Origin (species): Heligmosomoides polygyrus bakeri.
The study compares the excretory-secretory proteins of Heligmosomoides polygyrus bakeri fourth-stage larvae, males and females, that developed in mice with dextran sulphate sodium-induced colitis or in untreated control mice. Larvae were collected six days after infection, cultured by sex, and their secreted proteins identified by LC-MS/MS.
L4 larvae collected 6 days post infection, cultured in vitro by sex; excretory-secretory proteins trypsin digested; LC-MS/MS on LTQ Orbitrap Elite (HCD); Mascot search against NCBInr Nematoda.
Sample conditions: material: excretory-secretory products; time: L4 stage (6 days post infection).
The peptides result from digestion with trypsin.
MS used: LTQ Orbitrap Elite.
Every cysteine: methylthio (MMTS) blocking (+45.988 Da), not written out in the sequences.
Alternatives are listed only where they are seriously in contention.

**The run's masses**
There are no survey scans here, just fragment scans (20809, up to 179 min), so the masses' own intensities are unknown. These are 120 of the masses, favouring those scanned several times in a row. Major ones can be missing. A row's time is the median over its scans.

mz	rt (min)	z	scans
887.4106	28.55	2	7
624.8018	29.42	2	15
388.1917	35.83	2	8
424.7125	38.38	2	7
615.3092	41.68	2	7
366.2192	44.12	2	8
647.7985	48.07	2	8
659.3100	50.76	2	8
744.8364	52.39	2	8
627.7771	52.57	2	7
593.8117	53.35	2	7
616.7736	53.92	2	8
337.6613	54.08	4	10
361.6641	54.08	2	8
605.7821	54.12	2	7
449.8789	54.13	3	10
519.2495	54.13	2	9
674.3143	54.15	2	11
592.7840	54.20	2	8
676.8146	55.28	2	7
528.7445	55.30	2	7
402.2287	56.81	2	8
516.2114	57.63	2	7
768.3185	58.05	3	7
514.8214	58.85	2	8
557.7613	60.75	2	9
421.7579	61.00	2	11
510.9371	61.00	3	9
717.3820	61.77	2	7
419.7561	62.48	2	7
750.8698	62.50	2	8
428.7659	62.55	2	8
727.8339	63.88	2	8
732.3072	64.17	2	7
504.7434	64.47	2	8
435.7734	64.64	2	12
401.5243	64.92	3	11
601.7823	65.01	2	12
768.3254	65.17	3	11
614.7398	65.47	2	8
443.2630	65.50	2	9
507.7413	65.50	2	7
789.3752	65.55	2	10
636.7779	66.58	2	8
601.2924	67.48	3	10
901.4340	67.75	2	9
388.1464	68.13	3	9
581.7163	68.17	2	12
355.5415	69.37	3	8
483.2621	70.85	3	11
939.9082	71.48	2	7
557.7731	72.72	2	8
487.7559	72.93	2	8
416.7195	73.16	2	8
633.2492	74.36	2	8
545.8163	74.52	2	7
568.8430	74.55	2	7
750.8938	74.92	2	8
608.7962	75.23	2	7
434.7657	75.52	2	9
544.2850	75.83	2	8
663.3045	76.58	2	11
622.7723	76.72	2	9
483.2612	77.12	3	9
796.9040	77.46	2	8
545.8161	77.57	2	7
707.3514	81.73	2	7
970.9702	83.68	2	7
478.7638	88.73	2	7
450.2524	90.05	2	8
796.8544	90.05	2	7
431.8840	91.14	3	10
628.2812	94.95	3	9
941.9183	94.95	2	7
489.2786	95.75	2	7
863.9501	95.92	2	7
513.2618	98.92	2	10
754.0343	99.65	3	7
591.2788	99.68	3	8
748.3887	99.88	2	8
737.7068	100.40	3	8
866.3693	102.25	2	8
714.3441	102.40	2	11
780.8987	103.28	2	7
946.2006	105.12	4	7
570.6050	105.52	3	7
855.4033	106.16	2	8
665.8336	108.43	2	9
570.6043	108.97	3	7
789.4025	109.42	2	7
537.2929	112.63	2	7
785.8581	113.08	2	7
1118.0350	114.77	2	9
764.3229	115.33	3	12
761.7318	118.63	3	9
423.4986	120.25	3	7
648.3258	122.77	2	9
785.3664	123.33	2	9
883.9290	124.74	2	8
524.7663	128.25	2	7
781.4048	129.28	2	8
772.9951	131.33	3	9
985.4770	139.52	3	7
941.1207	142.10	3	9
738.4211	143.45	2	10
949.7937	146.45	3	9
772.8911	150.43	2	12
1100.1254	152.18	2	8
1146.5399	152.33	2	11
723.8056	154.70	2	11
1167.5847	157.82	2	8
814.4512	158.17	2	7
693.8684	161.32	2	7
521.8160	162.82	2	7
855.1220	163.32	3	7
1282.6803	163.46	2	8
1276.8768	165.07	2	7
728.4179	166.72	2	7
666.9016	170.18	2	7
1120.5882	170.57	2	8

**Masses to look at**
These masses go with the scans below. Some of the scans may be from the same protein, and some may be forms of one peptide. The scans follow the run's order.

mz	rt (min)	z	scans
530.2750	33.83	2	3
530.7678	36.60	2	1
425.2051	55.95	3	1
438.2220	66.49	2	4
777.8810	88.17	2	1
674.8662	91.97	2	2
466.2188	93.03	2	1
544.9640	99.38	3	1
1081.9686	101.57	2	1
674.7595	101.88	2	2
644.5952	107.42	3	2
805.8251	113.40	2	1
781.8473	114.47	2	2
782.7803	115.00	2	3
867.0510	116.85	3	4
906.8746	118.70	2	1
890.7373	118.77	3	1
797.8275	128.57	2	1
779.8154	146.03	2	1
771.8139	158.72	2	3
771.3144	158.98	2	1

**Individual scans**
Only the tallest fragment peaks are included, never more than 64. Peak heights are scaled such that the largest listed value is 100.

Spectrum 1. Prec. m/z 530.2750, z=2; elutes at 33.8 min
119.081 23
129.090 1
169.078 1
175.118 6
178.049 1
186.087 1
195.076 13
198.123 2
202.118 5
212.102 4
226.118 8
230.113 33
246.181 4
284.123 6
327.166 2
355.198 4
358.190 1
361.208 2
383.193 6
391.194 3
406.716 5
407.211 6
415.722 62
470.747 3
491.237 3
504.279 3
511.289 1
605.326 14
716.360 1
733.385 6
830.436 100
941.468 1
Peak labels:
- 175.12: y1
- 391.19: y3
- 504.28: y4
- 605.33: y5
- 733.39: y6
- 830.44: y7
- 415.72: y7^2
- 230.11: b2
- 327.17: b3
- 716.36: y6-NH3
- 358.19: y6-H2O^2
- 406.72: y7-H2O^2
- 407.21: y7-NH3^2
- 941.47: y8-NH3
- 470.75: y8-H2O^2
- 212.10: b2-H2O
- 202.12: a2
- 198.12: int. QP-CO
- 226.12: int. QP
Candidate: TQPQTLTDR
Est. probability: 99%
Source protein: Zinc metalloproteinase (HPBE_LOCUS23140, A0A183GKC3)

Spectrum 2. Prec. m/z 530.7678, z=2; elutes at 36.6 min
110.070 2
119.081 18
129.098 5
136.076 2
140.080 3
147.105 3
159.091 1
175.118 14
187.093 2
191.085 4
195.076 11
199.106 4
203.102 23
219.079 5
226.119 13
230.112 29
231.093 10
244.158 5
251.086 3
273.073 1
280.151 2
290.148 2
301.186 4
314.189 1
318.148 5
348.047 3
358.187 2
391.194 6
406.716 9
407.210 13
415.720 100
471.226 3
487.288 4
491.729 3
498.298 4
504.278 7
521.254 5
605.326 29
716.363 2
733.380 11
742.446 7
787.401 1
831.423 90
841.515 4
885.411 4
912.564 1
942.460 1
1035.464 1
Peak labels:
- 175.12: y1
- 290.15: y2
- 391.19: y3
- 504.28: y4
- 605.33: y5
- 733.38: y6
- 415.72: y7^2
- 231.09: b2
- 716.36: y6-NH3
- 358.19: y6-H2O^2
- 406.72: y7-H2O^2
- 407.21: y7-NH3^2
- 942.46: y8-NH3
- 203.10: a2
- 226.12: int. PQ
- 230.11: int. QT
Candidate: TEPQTLTDR
Est. probability: 99%
Source protein: Zinc metalloproteinase (HPBE_LOCUS23140, A0A183GKC3) (or a close relative)

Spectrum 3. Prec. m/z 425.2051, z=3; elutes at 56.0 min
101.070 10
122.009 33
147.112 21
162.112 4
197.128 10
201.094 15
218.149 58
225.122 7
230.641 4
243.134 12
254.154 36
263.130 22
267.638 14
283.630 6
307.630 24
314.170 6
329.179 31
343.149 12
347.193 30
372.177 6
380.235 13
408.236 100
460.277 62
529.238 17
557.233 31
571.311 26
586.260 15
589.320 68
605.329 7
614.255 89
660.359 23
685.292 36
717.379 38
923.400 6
Peak labels:
- 147.11: y1
- 218.15: y2
- 347.19: y3
- 460.28: y4
- 230.64: y4^2
- 589.32: y5
- 660.36: y6
- 717.38: y7
- 923.40: y9
- 408.24: b4
- 557.23: b5
- 614.26: b6
- 307.63: b6^2
- 685.29: b7
- 343.15: b7^2
- 329.18: y3-H2O
- 571.31: y5-H2O
- 529.24: a5
- 586.26: a6
- 225.12: int. EL-H2O
- 243.13: int. EL
- 314.17: int. AEL
- 372.18: int. ELE
Candidate: RPPGCGAELEAK
Est. probability: 99%
Source protein: Zinc metalloproteinase (HPBE_LOCUS23140, A0A183GKC3)

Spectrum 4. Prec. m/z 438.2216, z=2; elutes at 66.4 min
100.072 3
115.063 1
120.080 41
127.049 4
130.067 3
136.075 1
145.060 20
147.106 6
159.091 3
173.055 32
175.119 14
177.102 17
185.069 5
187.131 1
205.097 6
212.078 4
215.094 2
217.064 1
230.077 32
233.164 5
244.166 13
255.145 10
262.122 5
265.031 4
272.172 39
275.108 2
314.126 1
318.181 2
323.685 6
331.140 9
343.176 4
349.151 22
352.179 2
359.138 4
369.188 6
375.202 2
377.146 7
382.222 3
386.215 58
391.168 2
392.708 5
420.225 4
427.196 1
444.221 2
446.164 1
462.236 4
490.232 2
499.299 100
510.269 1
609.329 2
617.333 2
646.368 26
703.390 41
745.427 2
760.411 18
Peak labels:
- 175.12: y1
- 272.17: y2
- 386.22: y3
- 499.30: y4
- 646.37: y5
- 323.69: y5^2
- 703.39: y6
- 760.41: y7
- 173.06: b2
- 230.08: b3
- 377.15: b4
- 490.23: b5
- 255.15: y2-NH3
- 369.19: y3-NH3
- 359.14: b4-H2O
- 145.06: a2
- 349.15: a4
- 462.24: a5
- 177.10: int. GF-CO
- 205.10: int. GF
- 318.18: int. GFL
- 375.20: int. FLN
- 120.08: immonium F
Candidate: N(deam)GGFLNPR
Est. probability: 99%
Source protein: Zinc metalloproteinase (HPBE_LOCUS23140, A0A183GKC3)

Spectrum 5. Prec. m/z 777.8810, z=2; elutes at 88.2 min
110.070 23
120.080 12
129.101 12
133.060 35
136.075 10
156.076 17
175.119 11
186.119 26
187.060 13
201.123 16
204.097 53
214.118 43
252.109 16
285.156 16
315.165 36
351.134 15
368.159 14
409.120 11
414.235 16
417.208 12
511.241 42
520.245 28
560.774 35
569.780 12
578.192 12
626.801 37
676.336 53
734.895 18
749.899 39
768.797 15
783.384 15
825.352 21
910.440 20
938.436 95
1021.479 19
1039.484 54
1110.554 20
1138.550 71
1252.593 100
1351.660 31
Peak labels:
- 133.06: y1
- 204.10: y2
- 417.21: y4
- 825.35: b6
- 938.44: b7
- 1039.48: b8
- 520.25: b8^2
- 1138.55: b9
- 569.78: b9^2
- 1252.59: b10
- 626.80: b10^2
- 1351.66: b11
- 676.34: b11^2
- 285.16: y3-H2O
- 1021.48: b8-H2O
- 511.24: b8-H2O^2
- 560.77: b9-H2O^2
- 910.44: a7
- 1110.55: a9
- 201.12: int. TV
- 214.12: int. VN
- 315.17: int. TVN
- 414.24: int. TVNV
- 120.08: immonium F
- 136.08: immonium Y
Candidate: YDRDQFITVNVAN
Est. probability: 99%
Source protein: Zinc metalloproteinase (HPBE_LOCUS23140, A0A183GKC3)

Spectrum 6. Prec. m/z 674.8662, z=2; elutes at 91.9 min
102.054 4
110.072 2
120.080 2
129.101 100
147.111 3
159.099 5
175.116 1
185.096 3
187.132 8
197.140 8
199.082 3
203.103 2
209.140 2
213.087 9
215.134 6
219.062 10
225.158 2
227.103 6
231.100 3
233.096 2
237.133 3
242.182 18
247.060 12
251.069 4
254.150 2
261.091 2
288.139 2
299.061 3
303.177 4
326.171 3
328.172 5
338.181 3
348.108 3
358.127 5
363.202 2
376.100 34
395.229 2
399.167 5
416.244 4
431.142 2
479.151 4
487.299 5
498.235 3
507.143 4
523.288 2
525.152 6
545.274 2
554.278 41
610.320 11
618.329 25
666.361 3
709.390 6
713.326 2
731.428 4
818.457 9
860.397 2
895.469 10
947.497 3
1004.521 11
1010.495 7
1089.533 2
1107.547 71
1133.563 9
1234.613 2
Peak labels:
- 147.11: y1
- 395.23: y3
- 523.29: y4
- 610.32: y5
- 709.39: y6
- 895.47: y7
- 1010.50: y8
- 1107.55: y9
- 554.28: y9^2
- 618.33: y10^2
- 129.10: y1-H2O
- 1089.53: y9-H2O
- 545.27: y9-H2O^2
- 225.16: b2-NH3
- 666.36: prec-NH3^2
- 399.17: int. PDW
- 498.24: int. PDWV
- 713.33: int. PDWVSQ
- 120.08: immonium F
Candidate: IKPDWVSQFTK
Est. probability: 99%
Source protein: Zinc metalloproteinase (HPBE_LOCUS23140, A0A183GKC3)

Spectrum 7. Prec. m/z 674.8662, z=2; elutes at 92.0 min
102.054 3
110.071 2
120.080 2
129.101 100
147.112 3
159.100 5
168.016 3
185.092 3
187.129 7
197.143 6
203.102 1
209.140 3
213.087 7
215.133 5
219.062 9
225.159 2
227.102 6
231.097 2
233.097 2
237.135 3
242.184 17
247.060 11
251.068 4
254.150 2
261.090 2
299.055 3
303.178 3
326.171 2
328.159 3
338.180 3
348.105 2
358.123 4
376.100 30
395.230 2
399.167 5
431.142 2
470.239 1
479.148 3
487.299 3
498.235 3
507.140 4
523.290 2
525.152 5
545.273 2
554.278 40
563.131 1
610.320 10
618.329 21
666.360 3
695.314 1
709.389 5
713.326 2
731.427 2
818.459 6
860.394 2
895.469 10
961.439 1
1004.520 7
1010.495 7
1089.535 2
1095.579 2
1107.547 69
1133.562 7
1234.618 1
The same precursor as scan 6 and at about the same time. Shared peaks include scan 6's y4, y5, y6, y7, y8, y9, y9^2 and y10^2.
Peak labels:
- 147.11: y1
- 395.23: y3
- 523.29: y4
- 610.32: y5
- 709.39: y6
- 895.47: y7
- 1010.50: y8
- 1107.55: y9
- 554.28: y9^2
- 618.33: y10^2
- 242.18: b2
- 129.10: y1-H2O
- 1089.54: y9-H2O
- 545.27: y9-H2O^2
- 225.16: b2-NH3
- 666.36: prec-NH3^2
- 185.09: int. PD-CO
- 213.09: int. PD
- 399.17: int. PDW
- 498.24: int. PDWV
- 713.33: int. PDWVSQ
- 120.08: immonium F
Candidate: IKPDWVSQFTK
Est. probability: 99%
Source protein: Zinc metalloproteinase (HPBE_LOCUS23140, A0A183GKC3)

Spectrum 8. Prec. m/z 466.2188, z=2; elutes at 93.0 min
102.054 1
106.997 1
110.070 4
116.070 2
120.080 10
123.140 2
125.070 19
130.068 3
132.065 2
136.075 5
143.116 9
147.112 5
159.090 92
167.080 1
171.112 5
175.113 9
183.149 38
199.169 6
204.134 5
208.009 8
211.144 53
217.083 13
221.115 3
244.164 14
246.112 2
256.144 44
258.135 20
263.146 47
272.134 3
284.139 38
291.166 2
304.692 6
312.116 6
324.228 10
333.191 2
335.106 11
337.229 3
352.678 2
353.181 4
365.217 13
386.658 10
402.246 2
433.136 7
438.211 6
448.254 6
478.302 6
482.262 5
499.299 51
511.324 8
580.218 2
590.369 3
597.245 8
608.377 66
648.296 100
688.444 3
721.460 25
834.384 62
Peak labels:
- 402.25: y3
- 499.30: y4
- 648.30: y5
- 284.14: b2
- 433.14: b3
- 272.13: y2-NH3
- 256.14: a2
- 183.15: int. PI-CO
- 211.14: int. PI
- 159.09: immonium W
Candidate: PWCPINR
Est. probability: 45%
Other possibilities: PWCPLNR (45%)
Source protein: Zinc metalloproteinase (HPBE_LOCUS23140, A0A183GKC3)

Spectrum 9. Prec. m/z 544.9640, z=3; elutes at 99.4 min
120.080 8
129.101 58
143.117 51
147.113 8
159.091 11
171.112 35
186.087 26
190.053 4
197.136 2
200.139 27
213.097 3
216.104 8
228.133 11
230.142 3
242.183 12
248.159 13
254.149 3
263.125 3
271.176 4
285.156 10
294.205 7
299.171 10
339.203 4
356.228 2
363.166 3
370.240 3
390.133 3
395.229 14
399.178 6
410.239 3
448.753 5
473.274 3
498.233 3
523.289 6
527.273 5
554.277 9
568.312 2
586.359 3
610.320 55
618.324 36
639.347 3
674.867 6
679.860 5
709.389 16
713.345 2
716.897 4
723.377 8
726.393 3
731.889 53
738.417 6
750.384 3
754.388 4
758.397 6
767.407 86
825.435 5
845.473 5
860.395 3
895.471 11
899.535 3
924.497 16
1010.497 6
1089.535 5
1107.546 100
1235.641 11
Compared with scan 6, the neutral mass is about 284.15 Da heavier. The peaks in common include that scan's y4, y5, y6, y7, y8, y9, y9^2 and y10^2.
Peak labels:
- 147.11: y1
- 248.16: y2
- 395.23: y3
- 523.29: y4
- 610.32: y5
- 709.39: y6
- 895.47: y7
- 1010.50: y8
- 1107.55: y9
- 554.28: y9^2
- 1235.64: y10
- 618.32: y10^2
- 674.87: y11^2
- 731.89: y12^2
- 767.41: y13^2
- 171.11: b2
- 285.16: b3
- 738.42: b7
- 924.50: b8
- 129.10: y1-H2O
- 1089.54: y9-H2O
- 723.38: y12-NH3^2
- 758.40: y13-H2O^2
- 143.12: a2
- 186.09: int. AN
- 200.14: int. NI-CO
- 228.13: int. NI
- 299.17: int. ANI
- 356.23: int. NIK
- 363.17: int. SQF
- 498.23: int. PDWV
- 120.08: immonium F
- 159.09: immonium W
Candidate: VANIKPDWVSQFTK
Est. probability: 99%
Source protein: Zinc metalloproteinase (HPBE_LOCUS23140, A0A183GKC3)

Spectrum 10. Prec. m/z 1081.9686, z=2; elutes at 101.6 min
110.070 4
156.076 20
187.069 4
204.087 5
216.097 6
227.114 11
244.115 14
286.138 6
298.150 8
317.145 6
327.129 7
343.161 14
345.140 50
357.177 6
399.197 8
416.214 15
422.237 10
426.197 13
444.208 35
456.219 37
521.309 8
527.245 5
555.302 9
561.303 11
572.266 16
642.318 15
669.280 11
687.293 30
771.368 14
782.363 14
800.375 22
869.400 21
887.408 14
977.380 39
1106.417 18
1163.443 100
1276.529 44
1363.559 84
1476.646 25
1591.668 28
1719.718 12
Peak labels:
- 156.08: y1
- 227.11: y2
- 298.15: y3
- 399.20: y4
- 456.22: y5
- 642.32: y7
- 771.37: y8
- 977.38: y10
- 1106.42: y11
- 1163.44: y12
- 1276.53: y13
- 1363.56: y14
- 1476.65: y15
- 1591.67: y16
- 1719.72: y17
- 216.10: b3
- 345.14: b4
- 444.21: b5
- 572.27: b6
- 687.29: b7
- 800.38: b8
- 887.41: b9
- 327.13: b4-H2O
- 426.20: b5-H2O
- 669.28: b7-H2O
- 782.36: b8-H2O
- 869.40: b9-H2O
- 317.15: a4
- 416.21: a5
- 286.14: int. GEV
- 343.16: int. VQD
- 357.18: int. EVQ
- 110.07: immonium H
Candidate: TGGEVQDLSLGEGCESVGTAAH
Est. probability: 99%
Source protein: Zinc metalloproteinase (HPBE_LOCUS23140, A0A183GKC3)

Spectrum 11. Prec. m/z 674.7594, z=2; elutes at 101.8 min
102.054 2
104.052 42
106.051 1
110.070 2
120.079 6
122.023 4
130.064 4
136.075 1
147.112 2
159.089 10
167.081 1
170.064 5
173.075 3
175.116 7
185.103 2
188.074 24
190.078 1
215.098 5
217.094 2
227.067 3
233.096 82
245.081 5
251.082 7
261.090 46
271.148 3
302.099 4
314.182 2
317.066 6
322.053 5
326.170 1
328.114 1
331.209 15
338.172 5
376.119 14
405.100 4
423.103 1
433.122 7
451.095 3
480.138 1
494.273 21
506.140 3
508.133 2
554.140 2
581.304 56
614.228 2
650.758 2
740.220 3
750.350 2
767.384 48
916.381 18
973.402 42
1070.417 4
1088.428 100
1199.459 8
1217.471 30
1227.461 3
Peak labels:
- 175.12: y1
- 331.21: y3
- 494.27: y4
- 581.30: y5
- 767.38: y6
- 916.38: y7
- 973.40: y8
- 1088.43: y9
- 1217.47: y10
- 261.09: b2
- 376.12: b3
- 314.18: y3-NH3
- 750.35: y6-NH3
- 1070.42: y9-H2O
- 1199.46: y10-H2O
- 233.10: a2
- 302.10: int. EDG
- 322.05: int. DGC
- 451.10: int. EDGC
- 480.14: int. GCWS
- 508.13: int. DGCW
- 102.05: immonium E
- 104.05: immonium M
- 136.08: immonium Y
- 159.09: immonium W
Candidate: MEDGCWSYVGR
Est. probability: 99%
Source protein: Zinc metalloproteinase (HPBE_LOCUS23140, A0A183GKC3)

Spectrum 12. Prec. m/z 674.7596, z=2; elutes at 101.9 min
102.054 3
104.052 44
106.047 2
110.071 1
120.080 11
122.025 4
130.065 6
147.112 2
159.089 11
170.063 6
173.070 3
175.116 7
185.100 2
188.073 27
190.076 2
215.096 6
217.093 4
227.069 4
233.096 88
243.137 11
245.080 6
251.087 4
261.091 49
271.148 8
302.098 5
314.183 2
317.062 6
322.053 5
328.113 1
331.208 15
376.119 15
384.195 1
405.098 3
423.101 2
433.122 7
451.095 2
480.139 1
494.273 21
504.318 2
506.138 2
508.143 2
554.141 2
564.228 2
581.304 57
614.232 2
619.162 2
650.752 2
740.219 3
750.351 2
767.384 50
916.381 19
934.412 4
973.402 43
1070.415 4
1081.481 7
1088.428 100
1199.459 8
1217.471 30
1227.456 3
The same precursor as scan 11 and at about the same time. Shared peaks include that scan's y3, y4, y5, y6, y7, y8, y9 and y10.
Peak labels:
- 331.21: y3
- 494.27: y4
- 581.30: y5
- 767.38: y6
- 384.20: y6^2
- 916.38: y7
- 973.40: y8
- 1088.43: y9
- 1217.47: y10
- 261.09: b2
- 376.12: b3
- 314.18: y3-NH3
- 750.35: y6-NH3
- 1070.42: y9-H2O
- 1199.46: y10-H2O
- 233.10: a2
- 302.10: int. EDG
- 322.05: int. DGC
- 451.10: int. EDGC
- 480.14: int. GCWS
- 102.05: immonium E
- 104.05: immonium M
- 159.09: immonium W
Candidate: MEDGCWSYVGR
Est. probability: 99%
Source protein: Zinc metalloproteinase (HPBE_LOCUS23140, A0A183GKC3)

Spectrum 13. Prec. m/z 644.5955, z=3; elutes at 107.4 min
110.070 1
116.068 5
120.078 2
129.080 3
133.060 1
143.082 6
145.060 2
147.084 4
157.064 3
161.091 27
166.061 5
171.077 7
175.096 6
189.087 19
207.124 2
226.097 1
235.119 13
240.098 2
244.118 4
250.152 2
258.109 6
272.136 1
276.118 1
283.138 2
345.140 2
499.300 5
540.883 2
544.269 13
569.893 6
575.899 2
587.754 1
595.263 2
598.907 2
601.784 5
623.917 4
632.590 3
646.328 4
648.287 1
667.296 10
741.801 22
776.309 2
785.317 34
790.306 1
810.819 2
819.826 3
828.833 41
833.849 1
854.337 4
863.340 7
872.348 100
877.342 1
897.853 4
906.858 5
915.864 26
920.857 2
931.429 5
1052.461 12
Peak labels:
- 499.30: y4
- 250.15: y4^2
- 931.43: y7
- 544.27: y8^2
- 601.78: y9^2
- 667.30: y10^2
- 741.80: y11^2
- 785.32: y12^2
- 828.83: y13^2
- 872.35: y14^2
- 915.86: y15^2
- 189.09: b2
- 276.12: b3
- 272.14: y2-NH3
- 776.31: y12-H2O^2
- 819.83: y13-H2O^2
- 863.34: y14-H2O^2
- 906.86: y15-H2O^2
- 171.08: b2-H2O
- 258.11: b3-H2O
- 345.14: b4-H2O
- 161.09: a2
Candidate: TSSSSCMDRPWCPINR
Est. probability: 99%
Source protein: Zinc metalloproteinase (HPBE_LOCUS23140, A0A183GKC3)

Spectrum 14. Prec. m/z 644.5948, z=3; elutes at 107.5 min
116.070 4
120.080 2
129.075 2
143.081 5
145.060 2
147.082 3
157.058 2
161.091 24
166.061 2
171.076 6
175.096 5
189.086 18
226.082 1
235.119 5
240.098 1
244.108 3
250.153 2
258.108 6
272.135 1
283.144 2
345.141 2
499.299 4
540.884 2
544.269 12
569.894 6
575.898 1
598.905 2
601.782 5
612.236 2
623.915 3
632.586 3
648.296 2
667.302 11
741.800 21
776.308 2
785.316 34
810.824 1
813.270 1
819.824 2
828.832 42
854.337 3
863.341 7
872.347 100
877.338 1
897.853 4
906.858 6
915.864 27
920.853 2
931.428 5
The same precursor as scan 13 and at about the same time. Recurring here: that scan's y8^2, y9^2, y10^2, y11^2, y12^2, y13^2, y14^2 and y15^2.
Peak labels:
- 499.30: y4
- 250.15: y4^2
- 648.30: y5
- 931.43: y7
- 544.27: y8^2
- 601.78: y9^2
- 667.30: y10^2
- 741.80: y11^2
- 785.32: y12^2
- 828.83: y13^2
- 872.35: y14^2
- 915.86: y15^2
- 189.09: b2
- 272.14: y2-NH3
- 776.31: y12-H2O^2
- 819.82: y13-H2O^2
- 863.34: y14-H2O^2
- 906.86: y15-H2O^2
- 171.08: b2-H2O
- 258.11: b3-H2O
- 345.14: b4-H2O
- 161.09: a2
Candidate: TSSSSCMDRPWCPINR
Est. probability: 99%
Source protein: Zinc metalloproteinase (HPBE_LOCUS23140, A0A183GKC3)

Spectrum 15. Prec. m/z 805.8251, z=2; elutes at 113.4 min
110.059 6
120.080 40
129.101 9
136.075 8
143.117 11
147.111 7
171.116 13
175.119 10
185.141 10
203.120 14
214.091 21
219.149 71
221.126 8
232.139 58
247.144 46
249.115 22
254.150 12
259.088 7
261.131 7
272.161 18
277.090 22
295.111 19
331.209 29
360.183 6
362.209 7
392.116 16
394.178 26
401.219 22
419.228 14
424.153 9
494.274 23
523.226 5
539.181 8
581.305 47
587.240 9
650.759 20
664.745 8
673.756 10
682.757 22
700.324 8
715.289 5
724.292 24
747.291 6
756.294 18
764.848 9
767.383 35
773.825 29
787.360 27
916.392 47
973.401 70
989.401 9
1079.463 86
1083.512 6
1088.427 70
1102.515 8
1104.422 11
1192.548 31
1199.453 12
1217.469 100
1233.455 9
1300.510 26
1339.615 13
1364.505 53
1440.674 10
Compared with scan 12, this peptide measures about 262.13 Da heavier. Recurring here: that scan's y3, y4, y5, y6, y8, y9 and y10. Moved by the same mass: scan 12's b2 to 523.23 (b4 here).
Peak labels:
- 175.12: y1
- 232.14: y2
- 331.21: y3
- 494.27: y4
- 581.31: y5
- 767.38: y6
- 973.40: y8
- 1088.43: y9
- 1217.47: y10
- 1364.51: y11
- 682.76: y11^2
- 756.29: y12^2
- 247.14: b2
- 394.18: b3
- 523.23: b4
- 1199.45: y10-H2O
- 1300.51: y11-CH4SO
- 650.76: y11-CH4SO^2
- 673.76: y11-H2O^2
- 724.29: y12-CH4SO^2
- 747.29: y12-H2O^2
- 219.15: a2
- 773.83: prec-CH4SO^2
- 295.11: int. FM(ox)
- 424.15: int. FM(ox)E
- 539.18: int. FM(ox)ED
- 120.08: immonium F
- 136.08: immonium Y
Candidate: VFM(ox)EDGCWSYVGR
Est. probability: 99%
Source protein: Zinc metalloproteinase (HPBE_LOCUS23140, A0A183GKC3)

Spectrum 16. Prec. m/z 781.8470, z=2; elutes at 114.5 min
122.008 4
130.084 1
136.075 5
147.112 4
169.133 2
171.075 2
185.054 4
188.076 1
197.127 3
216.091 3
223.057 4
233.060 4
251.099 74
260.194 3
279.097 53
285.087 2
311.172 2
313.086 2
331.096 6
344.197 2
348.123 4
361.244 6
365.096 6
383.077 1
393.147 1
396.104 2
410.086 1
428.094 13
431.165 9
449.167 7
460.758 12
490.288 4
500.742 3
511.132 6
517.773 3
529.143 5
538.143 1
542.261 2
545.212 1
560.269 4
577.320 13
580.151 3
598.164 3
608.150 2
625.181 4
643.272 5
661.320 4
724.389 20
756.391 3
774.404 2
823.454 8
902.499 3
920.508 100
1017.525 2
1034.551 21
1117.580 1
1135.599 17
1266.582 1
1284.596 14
Peak labels:
- 147.11: y1
- 260.19: y2
- 361.24: y3
- 490.29: y4
- 577.32: y5
- 724.39: y6
- 823.45: y7
- 920.51: y8
- 460.76: y8^2
- 1034.55: y9
- 517.77: y9^2
- 1135.60: y10
- 1284.60: y11
- 279.10: b2
- 428.09: b3
- 529.14: b4
- 130.08: y1-NH3
- 902.50: y8-H2O
- 1017.53: y9-NH3
- 1117.58: y10-H2O
- 1266.58: y11-H2O
- 410.09: b3-H2O
- 511.13: b4-H2O
- 625.18: b5-H2O
- 251.10: a2
- 169.13: int. PV-CO
- 197.13: int. PV
- 311.17: int. NPV
- 344.20: int. PVF
- 365.10: int. CTN
- 560.27: int. PVFSE
- 661.32: int. PVFSET
- 136.08: immonium Y
Candidate: DYCTNPVFSETLK
Est. probability: 99%
Source protein: Zinc metalloproteinase (HPBE_LOCUS23140, A0A183GKC3)

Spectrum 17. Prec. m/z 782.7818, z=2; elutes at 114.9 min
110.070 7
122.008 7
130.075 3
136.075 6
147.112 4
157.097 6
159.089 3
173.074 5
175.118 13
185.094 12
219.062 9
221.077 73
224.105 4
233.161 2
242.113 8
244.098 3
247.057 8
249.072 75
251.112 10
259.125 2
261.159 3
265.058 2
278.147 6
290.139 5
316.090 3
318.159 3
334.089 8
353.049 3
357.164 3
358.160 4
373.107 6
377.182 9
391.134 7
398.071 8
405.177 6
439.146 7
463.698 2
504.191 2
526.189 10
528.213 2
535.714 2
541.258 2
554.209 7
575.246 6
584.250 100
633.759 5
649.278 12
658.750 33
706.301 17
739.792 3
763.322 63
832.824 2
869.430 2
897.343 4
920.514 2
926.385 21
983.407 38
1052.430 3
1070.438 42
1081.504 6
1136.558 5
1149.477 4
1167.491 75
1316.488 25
Peak labels:
- 175.12: y1
- 439.15: y3
- 649.28: y5
- 706.30: y6
- 763.32: y7
- 926.39: y8
- 463.70: y8^2
- 983.41: y9
- 1070.44: y10
- 1167.49: y11
- 584.25: y11^2
- 1316.49: y12
- 658.75: y12^2
- 249.07: b2
- 398.07: b3
- 1052.43: y10-H2O
- 1149.48: y11-H2O
- 575.25: y11-H2O^2
- 122.01: a1
- 221.08: a2
- 157.10: int. PS-CO
- 185.09: int. PS
- 219.06: int. CP-CO
- 242.11: int. PSG
- 247.06: int. CP
- 334.09: int. CPS
- 405.18: int. PSGY
- 136.08: immonium Y
Candidate: CVCPSGYGGPLCDR
Est. probability: 99%
Source protein: Zinc metalloproteinase (HPBE_LOCUS23140, A0A183GKC3)

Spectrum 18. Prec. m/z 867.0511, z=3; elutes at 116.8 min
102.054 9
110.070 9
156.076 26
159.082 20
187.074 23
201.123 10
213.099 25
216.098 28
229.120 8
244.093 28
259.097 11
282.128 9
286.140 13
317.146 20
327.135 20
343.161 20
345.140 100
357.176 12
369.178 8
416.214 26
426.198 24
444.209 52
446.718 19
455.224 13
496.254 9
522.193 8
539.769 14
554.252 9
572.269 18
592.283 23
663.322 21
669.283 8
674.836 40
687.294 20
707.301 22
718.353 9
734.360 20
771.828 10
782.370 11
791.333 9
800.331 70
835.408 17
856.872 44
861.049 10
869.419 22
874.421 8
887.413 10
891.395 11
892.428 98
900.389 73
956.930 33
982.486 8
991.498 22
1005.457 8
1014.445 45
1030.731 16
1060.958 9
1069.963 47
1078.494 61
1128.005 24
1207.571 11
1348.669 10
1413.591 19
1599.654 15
Relative to scan 10, the neutral mass is about 436.21 Da heavier. The peaks in common include that scan's b3, b4, b5, b6, b7, b9 and y1. Shifted by that mass: that scan's y2 to 663.32 (y6 here), y3 to 734.36 (y7 here), y4 to 835.41 (y8 here), y5 to 892.43 (y9 here), y8 to 1207.57 (y12 here).
Peak labels:
- 156.08: y1
- 213.10: y2
- 455.22: y4
- 592.28: y5
- 663.32: y6
- 734.36: y7
- 835.41: y8
- 892.43: y9
- 446.72: y9^2
- 991.50: y10
- 496.25: y10^2
- 539.77: y11^2
- 1207.57: y12
- 1413.59: y14
- 707.30: y14^2
- 771.83: y15^2
- 1599.65: y16
- 800.33: y16^2
- 856.87: y17^2
- 900.39: y18^2
- 956.93: y19^2
- 1014.45: y20^2
- 1128.01: y22^2
- 216.10: b3
- 345.14: b4
- 444.21: b5
- 572.27: b6
- 687.29: b7
- 887.41: b9
- 874.42: y9-H2O
- 791.33: y16-H2O^2
- 1069.96: y21-NH3^2
- 426.20: b5-H2O
- 554.25: b6-H2O
- 669.28: b7-H2O
- 782.37: b8-H2O
- 982.49: b10-H2O
- 317.15: a4
- 416.21: a5
- 861.05: prec-H2O^3
- 201.12: int. LS
- 229.12: int. EV
- 244.09: int. QD
- 286.14: int. GEV
- 343.16: int. VQD
- 357.18: int. EVQ
- 102.05: immonium E
- 110.07: immonium H
Candidate: TGGEVQDLSLGEGCESVGTAAHELGH
Est. probability: 99%
Source protein: Zinc metalloproteinase (HPBE_LOCUS23140, A0A183GKC3)

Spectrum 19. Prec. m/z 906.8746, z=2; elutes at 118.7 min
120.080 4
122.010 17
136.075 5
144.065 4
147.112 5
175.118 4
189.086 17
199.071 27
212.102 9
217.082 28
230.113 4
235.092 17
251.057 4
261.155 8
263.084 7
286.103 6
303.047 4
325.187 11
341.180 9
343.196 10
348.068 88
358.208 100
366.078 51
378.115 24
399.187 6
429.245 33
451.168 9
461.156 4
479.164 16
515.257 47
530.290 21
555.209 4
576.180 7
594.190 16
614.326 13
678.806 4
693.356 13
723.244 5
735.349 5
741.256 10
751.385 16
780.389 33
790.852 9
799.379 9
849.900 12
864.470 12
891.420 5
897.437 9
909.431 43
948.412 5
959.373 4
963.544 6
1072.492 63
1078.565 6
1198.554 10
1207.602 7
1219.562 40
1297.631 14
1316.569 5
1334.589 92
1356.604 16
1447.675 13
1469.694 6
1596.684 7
Peak labels:
- 147.11: y1
- 261.16: y2
- 358.21: y3
- 429.25: y4
- 530.29: y5
- 693.36: y6
- 780.39: y7
- 909.43: y8
- 1072.49: y9
- 1219.56: y10
- 1334.59: y11
- 1447.68: y12
- 217.08: b2
- 366.08: b3
- 479.16: b4
- 594.19: b5
- 741.26: b6
- 341.18: y3-NH3
- 891.42: y8-H2O
- 1316.57: y11-H2O
- 199.07: b2-H2O
- 348.07: b3-H2O
- 461.16: b4-H2O
- 576.18: b5-H2O
- 723.24: b6-H2O
- 189.09: a2
- 451.17: a4
- 212.10: int. PN
- 378.12: int. CID
- 555.21: int. DFYE
- 120.08: immonium F
- 136.08: immonium Y
Candidate: DTCIDFYESYTAPNK
Est. probability: 99%
Source protein: Zinc metalloproteinase (HPBE_LOCUS23140, A0A183GKC3)

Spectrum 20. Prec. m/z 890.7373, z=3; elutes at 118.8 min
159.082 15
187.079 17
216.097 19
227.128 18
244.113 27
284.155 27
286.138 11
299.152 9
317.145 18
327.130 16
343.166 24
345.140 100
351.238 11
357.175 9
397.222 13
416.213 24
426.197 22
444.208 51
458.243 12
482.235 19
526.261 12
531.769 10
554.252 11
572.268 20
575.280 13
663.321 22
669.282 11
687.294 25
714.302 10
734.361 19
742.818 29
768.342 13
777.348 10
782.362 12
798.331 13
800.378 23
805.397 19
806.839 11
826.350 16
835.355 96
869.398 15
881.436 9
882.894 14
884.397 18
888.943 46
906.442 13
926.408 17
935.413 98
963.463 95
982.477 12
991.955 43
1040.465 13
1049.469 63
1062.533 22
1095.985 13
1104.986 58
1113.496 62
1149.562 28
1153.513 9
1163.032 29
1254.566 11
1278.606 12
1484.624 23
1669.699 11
Relative to scan 18, the neutral mass is about 71.06 Da heavier. Recurring here: scan 18's b3, b4, b5, b6 and b7. Moved by the same mass, divided by the ion's charge: scan 18's y9^2 to 482.24 (y10^2 here), y10 to 1062.53 (y11 here), y12 to 1278.61 (y13 here), y14 to 1484.62 (y15 here), y14^2 to 742.82 (y15^2 here).
Peak labels:
- 397.22: y4
- 526.26: y5
- 663.32: y6
- 734.36: y7
- 805.40: y8
- 906.44: y9
- 963.46: y10
- 482.24: y10^2
- 1062.53: y11
- 531.77: y11^2
- 1149.56: y12
- 575.28: y12^2
- 1278.61: y13
- 714.30: y14^2
- 1484.62: y15
- 742.82: y15^2
- 216.10: b3
- 345.14: b4
- 444.21: b5
- 572.27: b6
- 687.29: b7
- 800.38: b8
- 798.33: y16-H2O^2
- 1104.99: y22-H2O^2
- 327.13: b4-H2O
- 426.20: b5-H2O
- 554.25: b6-H2O
- 669.28: b7-H2O
- 782.36: b8-H2O
- 869.40: b9-H2O
- 982.48: b10-H2O
- 317.15: a4
- 416.21: a5
- 286.14: int. GEV
- 357.18: int. EVQ
Candidate: TGGEVQDLSLGEGCESVGTAAHELGHA
Est. probability: 90%
Source protein: Zinc metalloproteinase (HPBE_LOCUS23140, A0A183GKC3)

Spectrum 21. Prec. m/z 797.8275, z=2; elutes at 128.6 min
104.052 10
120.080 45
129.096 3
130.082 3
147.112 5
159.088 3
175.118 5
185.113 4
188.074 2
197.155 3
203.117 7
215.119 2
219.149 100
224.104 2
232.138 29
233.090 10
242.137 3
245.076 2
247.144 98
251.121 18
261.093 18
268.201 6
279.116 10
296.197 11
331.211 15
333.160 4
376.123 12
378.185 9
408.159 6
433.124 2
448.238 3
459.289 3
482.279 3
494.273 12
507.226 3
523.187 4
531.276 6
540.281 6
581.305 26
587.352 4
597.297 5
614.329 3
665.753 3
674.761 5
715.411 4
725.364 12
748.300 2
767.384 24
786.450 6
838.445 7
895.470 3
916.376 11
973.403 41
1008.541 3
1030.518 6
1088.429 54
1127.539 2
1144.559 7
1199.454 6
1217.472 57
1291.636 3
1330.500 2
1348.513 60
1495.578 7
Against scan 15, the neutral mass is about 16.00 Da lighter. Shared peaks include that scan's y2, y3, y4, y5, y6, y8, y9 and y10. Moved by the same mass, divided by the ion's charge: that scan's b3 to 378.19, b4 to 507.23, y11 to 1348.51, y11^2 to 674.76, y12^2 to 748.30.
Peak labels:
- 175.12: y1
- 232.14: y2
- 331.21: y3
- 494.27: y4
- 581.31: y5
- 767.38: y6
- 916.38: y7
- 973.40: y8
- 1088.43: y9
- 1217.47: y10
- 1348.51: y11
- 674.76: y11^2
- 1495.58: y12
- 748.30: y12^2
- 247.14: b2
- 378.19: b3
- 507.23: b4
- 1199.45: y10-H2O
- 1330.50: y11-H2O
- 665.75: y11-H2O^2
- 219.15: a2
- 245.08: int. ED
- 251.12: int. FM-CO
- 279.12: int. FM
- 408.16: int. FME
- 523.19: int. FMED
- 104.05: immonium M
- 120.08: immonium F
Candidate: VFMEDGCWSYVGR
Est. probability: 99%
Source protein: Zinc metalloproteinase (HPBE_LOCUS23140, A0A183GKC3)

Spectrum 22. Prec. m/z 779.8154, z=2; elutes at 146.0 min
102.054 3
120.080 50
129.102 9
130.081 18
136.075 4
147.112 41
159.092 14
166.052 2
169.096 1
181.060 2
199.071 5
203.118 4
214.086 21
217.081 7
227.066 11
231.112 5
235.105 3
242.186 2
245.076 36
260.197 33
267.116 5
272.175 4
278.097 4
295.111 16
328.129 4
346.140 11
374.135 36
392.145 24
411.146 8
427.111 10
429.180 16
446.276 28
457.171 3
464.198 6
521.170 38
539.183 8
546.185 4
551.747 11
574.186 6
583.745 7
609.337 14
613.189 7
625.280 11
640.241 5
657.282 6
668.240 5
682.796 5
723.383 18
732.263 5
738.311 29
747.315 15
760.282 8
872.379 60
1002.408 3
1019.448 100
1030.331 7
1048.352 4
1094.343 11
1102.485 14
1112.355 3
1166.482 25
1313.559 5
Peak labels:
- 147.11: y1
- 260.20: y2
- 446.28: y3
- 609.34: y4
- 723.38: y5
- 872.38: y6
- 1019.45: y7
- 1166.48: y8
- 583.75: y8^2
- 1313.56: y9
- 657.28: y9^2
- 245.08: b2
- 392.15: b3
- 539.18: b4
- 1112.36: b8
- 129.10: y1-H2O
- 242.19: y2-H2O
- 1102.49: y8-CH4SO
- 551.75: y8-CH4SO^2
- 625.28: y9-CH4SO^2
- 227.07: b2-H2O
- 374.14: b3-H2O
- 521.17: b4-H2O
- 668.24: b5-H2O
- 1048.35: b8-CH4SO
- 1094.34: b8-H2O
- 102.05: a1
- 217.08: a2
- 747.32: prec-CH4SO^2
- 267.12: int. FM(ox)-CO
- 295.11: int. FM(ox)
- 427.11: int. CNY
- 613.19: int. CNYW
- 120.08: immonium F
- 136.08: immonium Y
- 159.09: immonium W
Candidate: EDFM(ox)FCNYWIK at M+1
Est. probability: 99%
Source protein: Zinc metalloproteinase (HPBE_LOCUS23140, A0A183GKC3)

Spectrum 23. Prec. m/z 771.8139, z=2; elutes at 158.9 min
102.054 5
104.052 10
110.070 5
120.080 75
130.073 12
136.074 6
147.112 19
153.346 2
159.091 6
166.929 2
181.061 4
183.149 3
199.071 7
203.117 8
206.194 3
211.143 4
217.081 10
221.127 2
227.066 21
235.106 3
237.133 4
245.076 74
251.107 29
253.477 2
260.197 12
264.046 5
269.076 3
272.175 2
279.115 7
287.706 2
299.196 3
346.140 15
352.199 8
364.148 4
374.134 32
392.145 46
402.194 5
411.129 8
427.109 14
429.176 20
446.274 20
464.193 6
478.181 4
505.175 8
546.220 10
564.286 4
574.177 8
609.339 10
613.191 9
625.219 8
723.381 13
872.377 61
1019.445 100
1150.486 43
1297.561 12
Peak labels:
- 147.11: y1
- 260.20: y2
- 446.27: y3
- 609.34: y4
- 723.38: y5
- 872.38: y6
- 1019.45: y7
- 1150.49: y8
- 1297.56: y9
- 245.08: b2
- 392.15: b3
- 227.07: b2-H2O
- 374.13: b3-H2O
- 505.18: b4-H2O
- 102.05: a1
- 217.08: a2
- 364.15: a3
- 264.05: int. CN
- 279.12: int. FM
- 427.11: int. CNY
- 464.19: int. NYW
- 574.18: int. FCNY
- 613.19: int. CNYW
- 104.05: immonium M
- 120.08: immonium F
- 136.07: immonium Y
- 159.09: immonium W
Candidate: EDFMFCNYWIK at M+1
Est. probability: 90%
Source protein: Zinc metalloproteinase (HPBE_LOCUS23140, A0A183GKC3)

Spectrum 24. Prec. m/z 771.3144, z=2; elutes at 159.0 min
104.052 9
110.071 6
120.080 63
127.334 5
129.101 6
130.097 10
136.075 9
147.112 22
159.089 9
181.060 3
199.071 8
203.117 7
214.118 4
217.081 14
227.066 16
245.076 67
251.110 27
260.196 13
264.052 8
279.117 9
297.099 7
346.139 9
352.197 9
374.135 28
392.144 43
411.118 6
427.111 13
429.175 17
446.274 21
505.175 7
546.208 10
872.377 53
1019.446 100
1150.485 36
Peak labels:
- 147.11: y1
- 260.20: y2
- 446.27: y3
- 872.38: y6
- 1019.45: y7
- 1150.49: y8
- 245.08: b2
- 392.14: b3
- 129.10: y1-H2O
- 227.07: b2-H2O
- 374.14: b3-H2O
- 505.18: b4-H2O
- 217.08: a2
- 279.12: int. FM
- 427.11: int. CNY
- 104.05: immonium M
- 120.08: immonium F
- 136.08: immonium Y
- 159.09: immonium W
Candidate: EDFMFCNYWIK
Est. probability: 99%
Source protein: Zinc metalloproteinase (HPBE_LOCUS23140, A0A183GKC3)

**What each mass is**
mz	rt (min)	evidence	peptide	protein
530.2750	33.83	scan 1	TQPQTLTDR	Zinc metalloproteinase (A0A183GKC3)
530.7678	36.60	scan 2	TEPQTLTDR	Zinc metalloproteinase (A0A183GKC3) (or a close relative)
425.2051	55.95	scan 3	RPPGCGAELEAK	Zinc metalloproteinase (A0A183GKC3)
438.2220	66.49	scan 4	N(deam)GGFLNPR	Zinc metalloproteinase (A0A183GKC3)
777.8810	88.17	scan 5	YDRDQFITVNVAN	Zinc metalloproteinase (A0A183GKC3)
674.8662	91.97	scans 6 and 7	IKPDWVSQFTK	Zinc metalloproteinase (A0A183GKC3)
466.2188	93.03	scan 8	PWCPINR (I or L uncertain)	Zinc metalloproteinase (A0A183GKC3)
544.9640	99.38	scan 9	VANIKPDWVSQFTK	Zinc metalloproteinase (A0A183GKC3)
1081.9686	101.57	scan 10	TGGEVQDLSLGEGCESVGTAAH	Zinc metalloproteinase (A0A183GKC3)
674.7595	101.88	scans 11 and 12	MEDGCWSYVGR	Zinc metalloproteinase (A0A183GKC3)
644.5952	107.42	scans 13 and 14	TSSSSCMDRPWCPINR	Zinc metalloproteinase (A0A183GKC3)
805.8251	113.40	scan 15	VFM(ox)EDGCWSYVGR	Zinc metalloproteinase (A0A183GKC3)
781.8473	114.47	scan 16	DYCTNPVFSETLK	Zinc metalloproteinase (A0A183GKC3)
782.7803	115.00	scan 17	CVCPSGYGGPLCDR	Zinc metalloproteinase (A0A183GKC3)
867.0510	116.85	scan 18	TGGEVQDLSLGEGCESVGTAAHELGH	Zinc metalloproteinase (A0A183GKC3)
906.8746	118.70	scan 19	DTCIDFYESYTAPNK	Zinc metalloproteinase (A0A183GKC3)
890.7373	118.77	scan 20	TGGEVQDLSLGEGCESVGTAAHELGHA	Zinc metalloproteinase (A0A183GKC3)
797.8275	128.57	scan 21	VFMEDGCWSYVGR	Zinc metalloproteinase (A0A183GKC3)
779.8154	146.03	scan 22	EDFM(ox)FCNYWIK at M+1	Zinc metalloproteinase (A0A183GKC3)
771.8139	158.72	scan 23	EDFMFCNYWIK at M+1	Zinc metalloproteinase (A0A183GKC3)
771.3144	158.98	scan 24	EDFMFCNYWIK	Zinc metalloproteinase (A0A183GKC3)

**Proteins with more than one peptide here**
- Scans 1, 2, 3, 4, 5, 6, 7, 8, 9, 10, 11, 12, 13, 14, 15, 16, 17, 18, 19, 20, 21, 22, 23 and 24: 18 peptides of Zinc metalloproteinase (HPBE_LOCUS23140, A0A183GKC3). These scans cover residues 167-181, 184-223, 233-256, 349-356, 361-395, 407-417, 515-530 and 533-545 of its 557 residues. 1 of the peptides could also come from a close relative.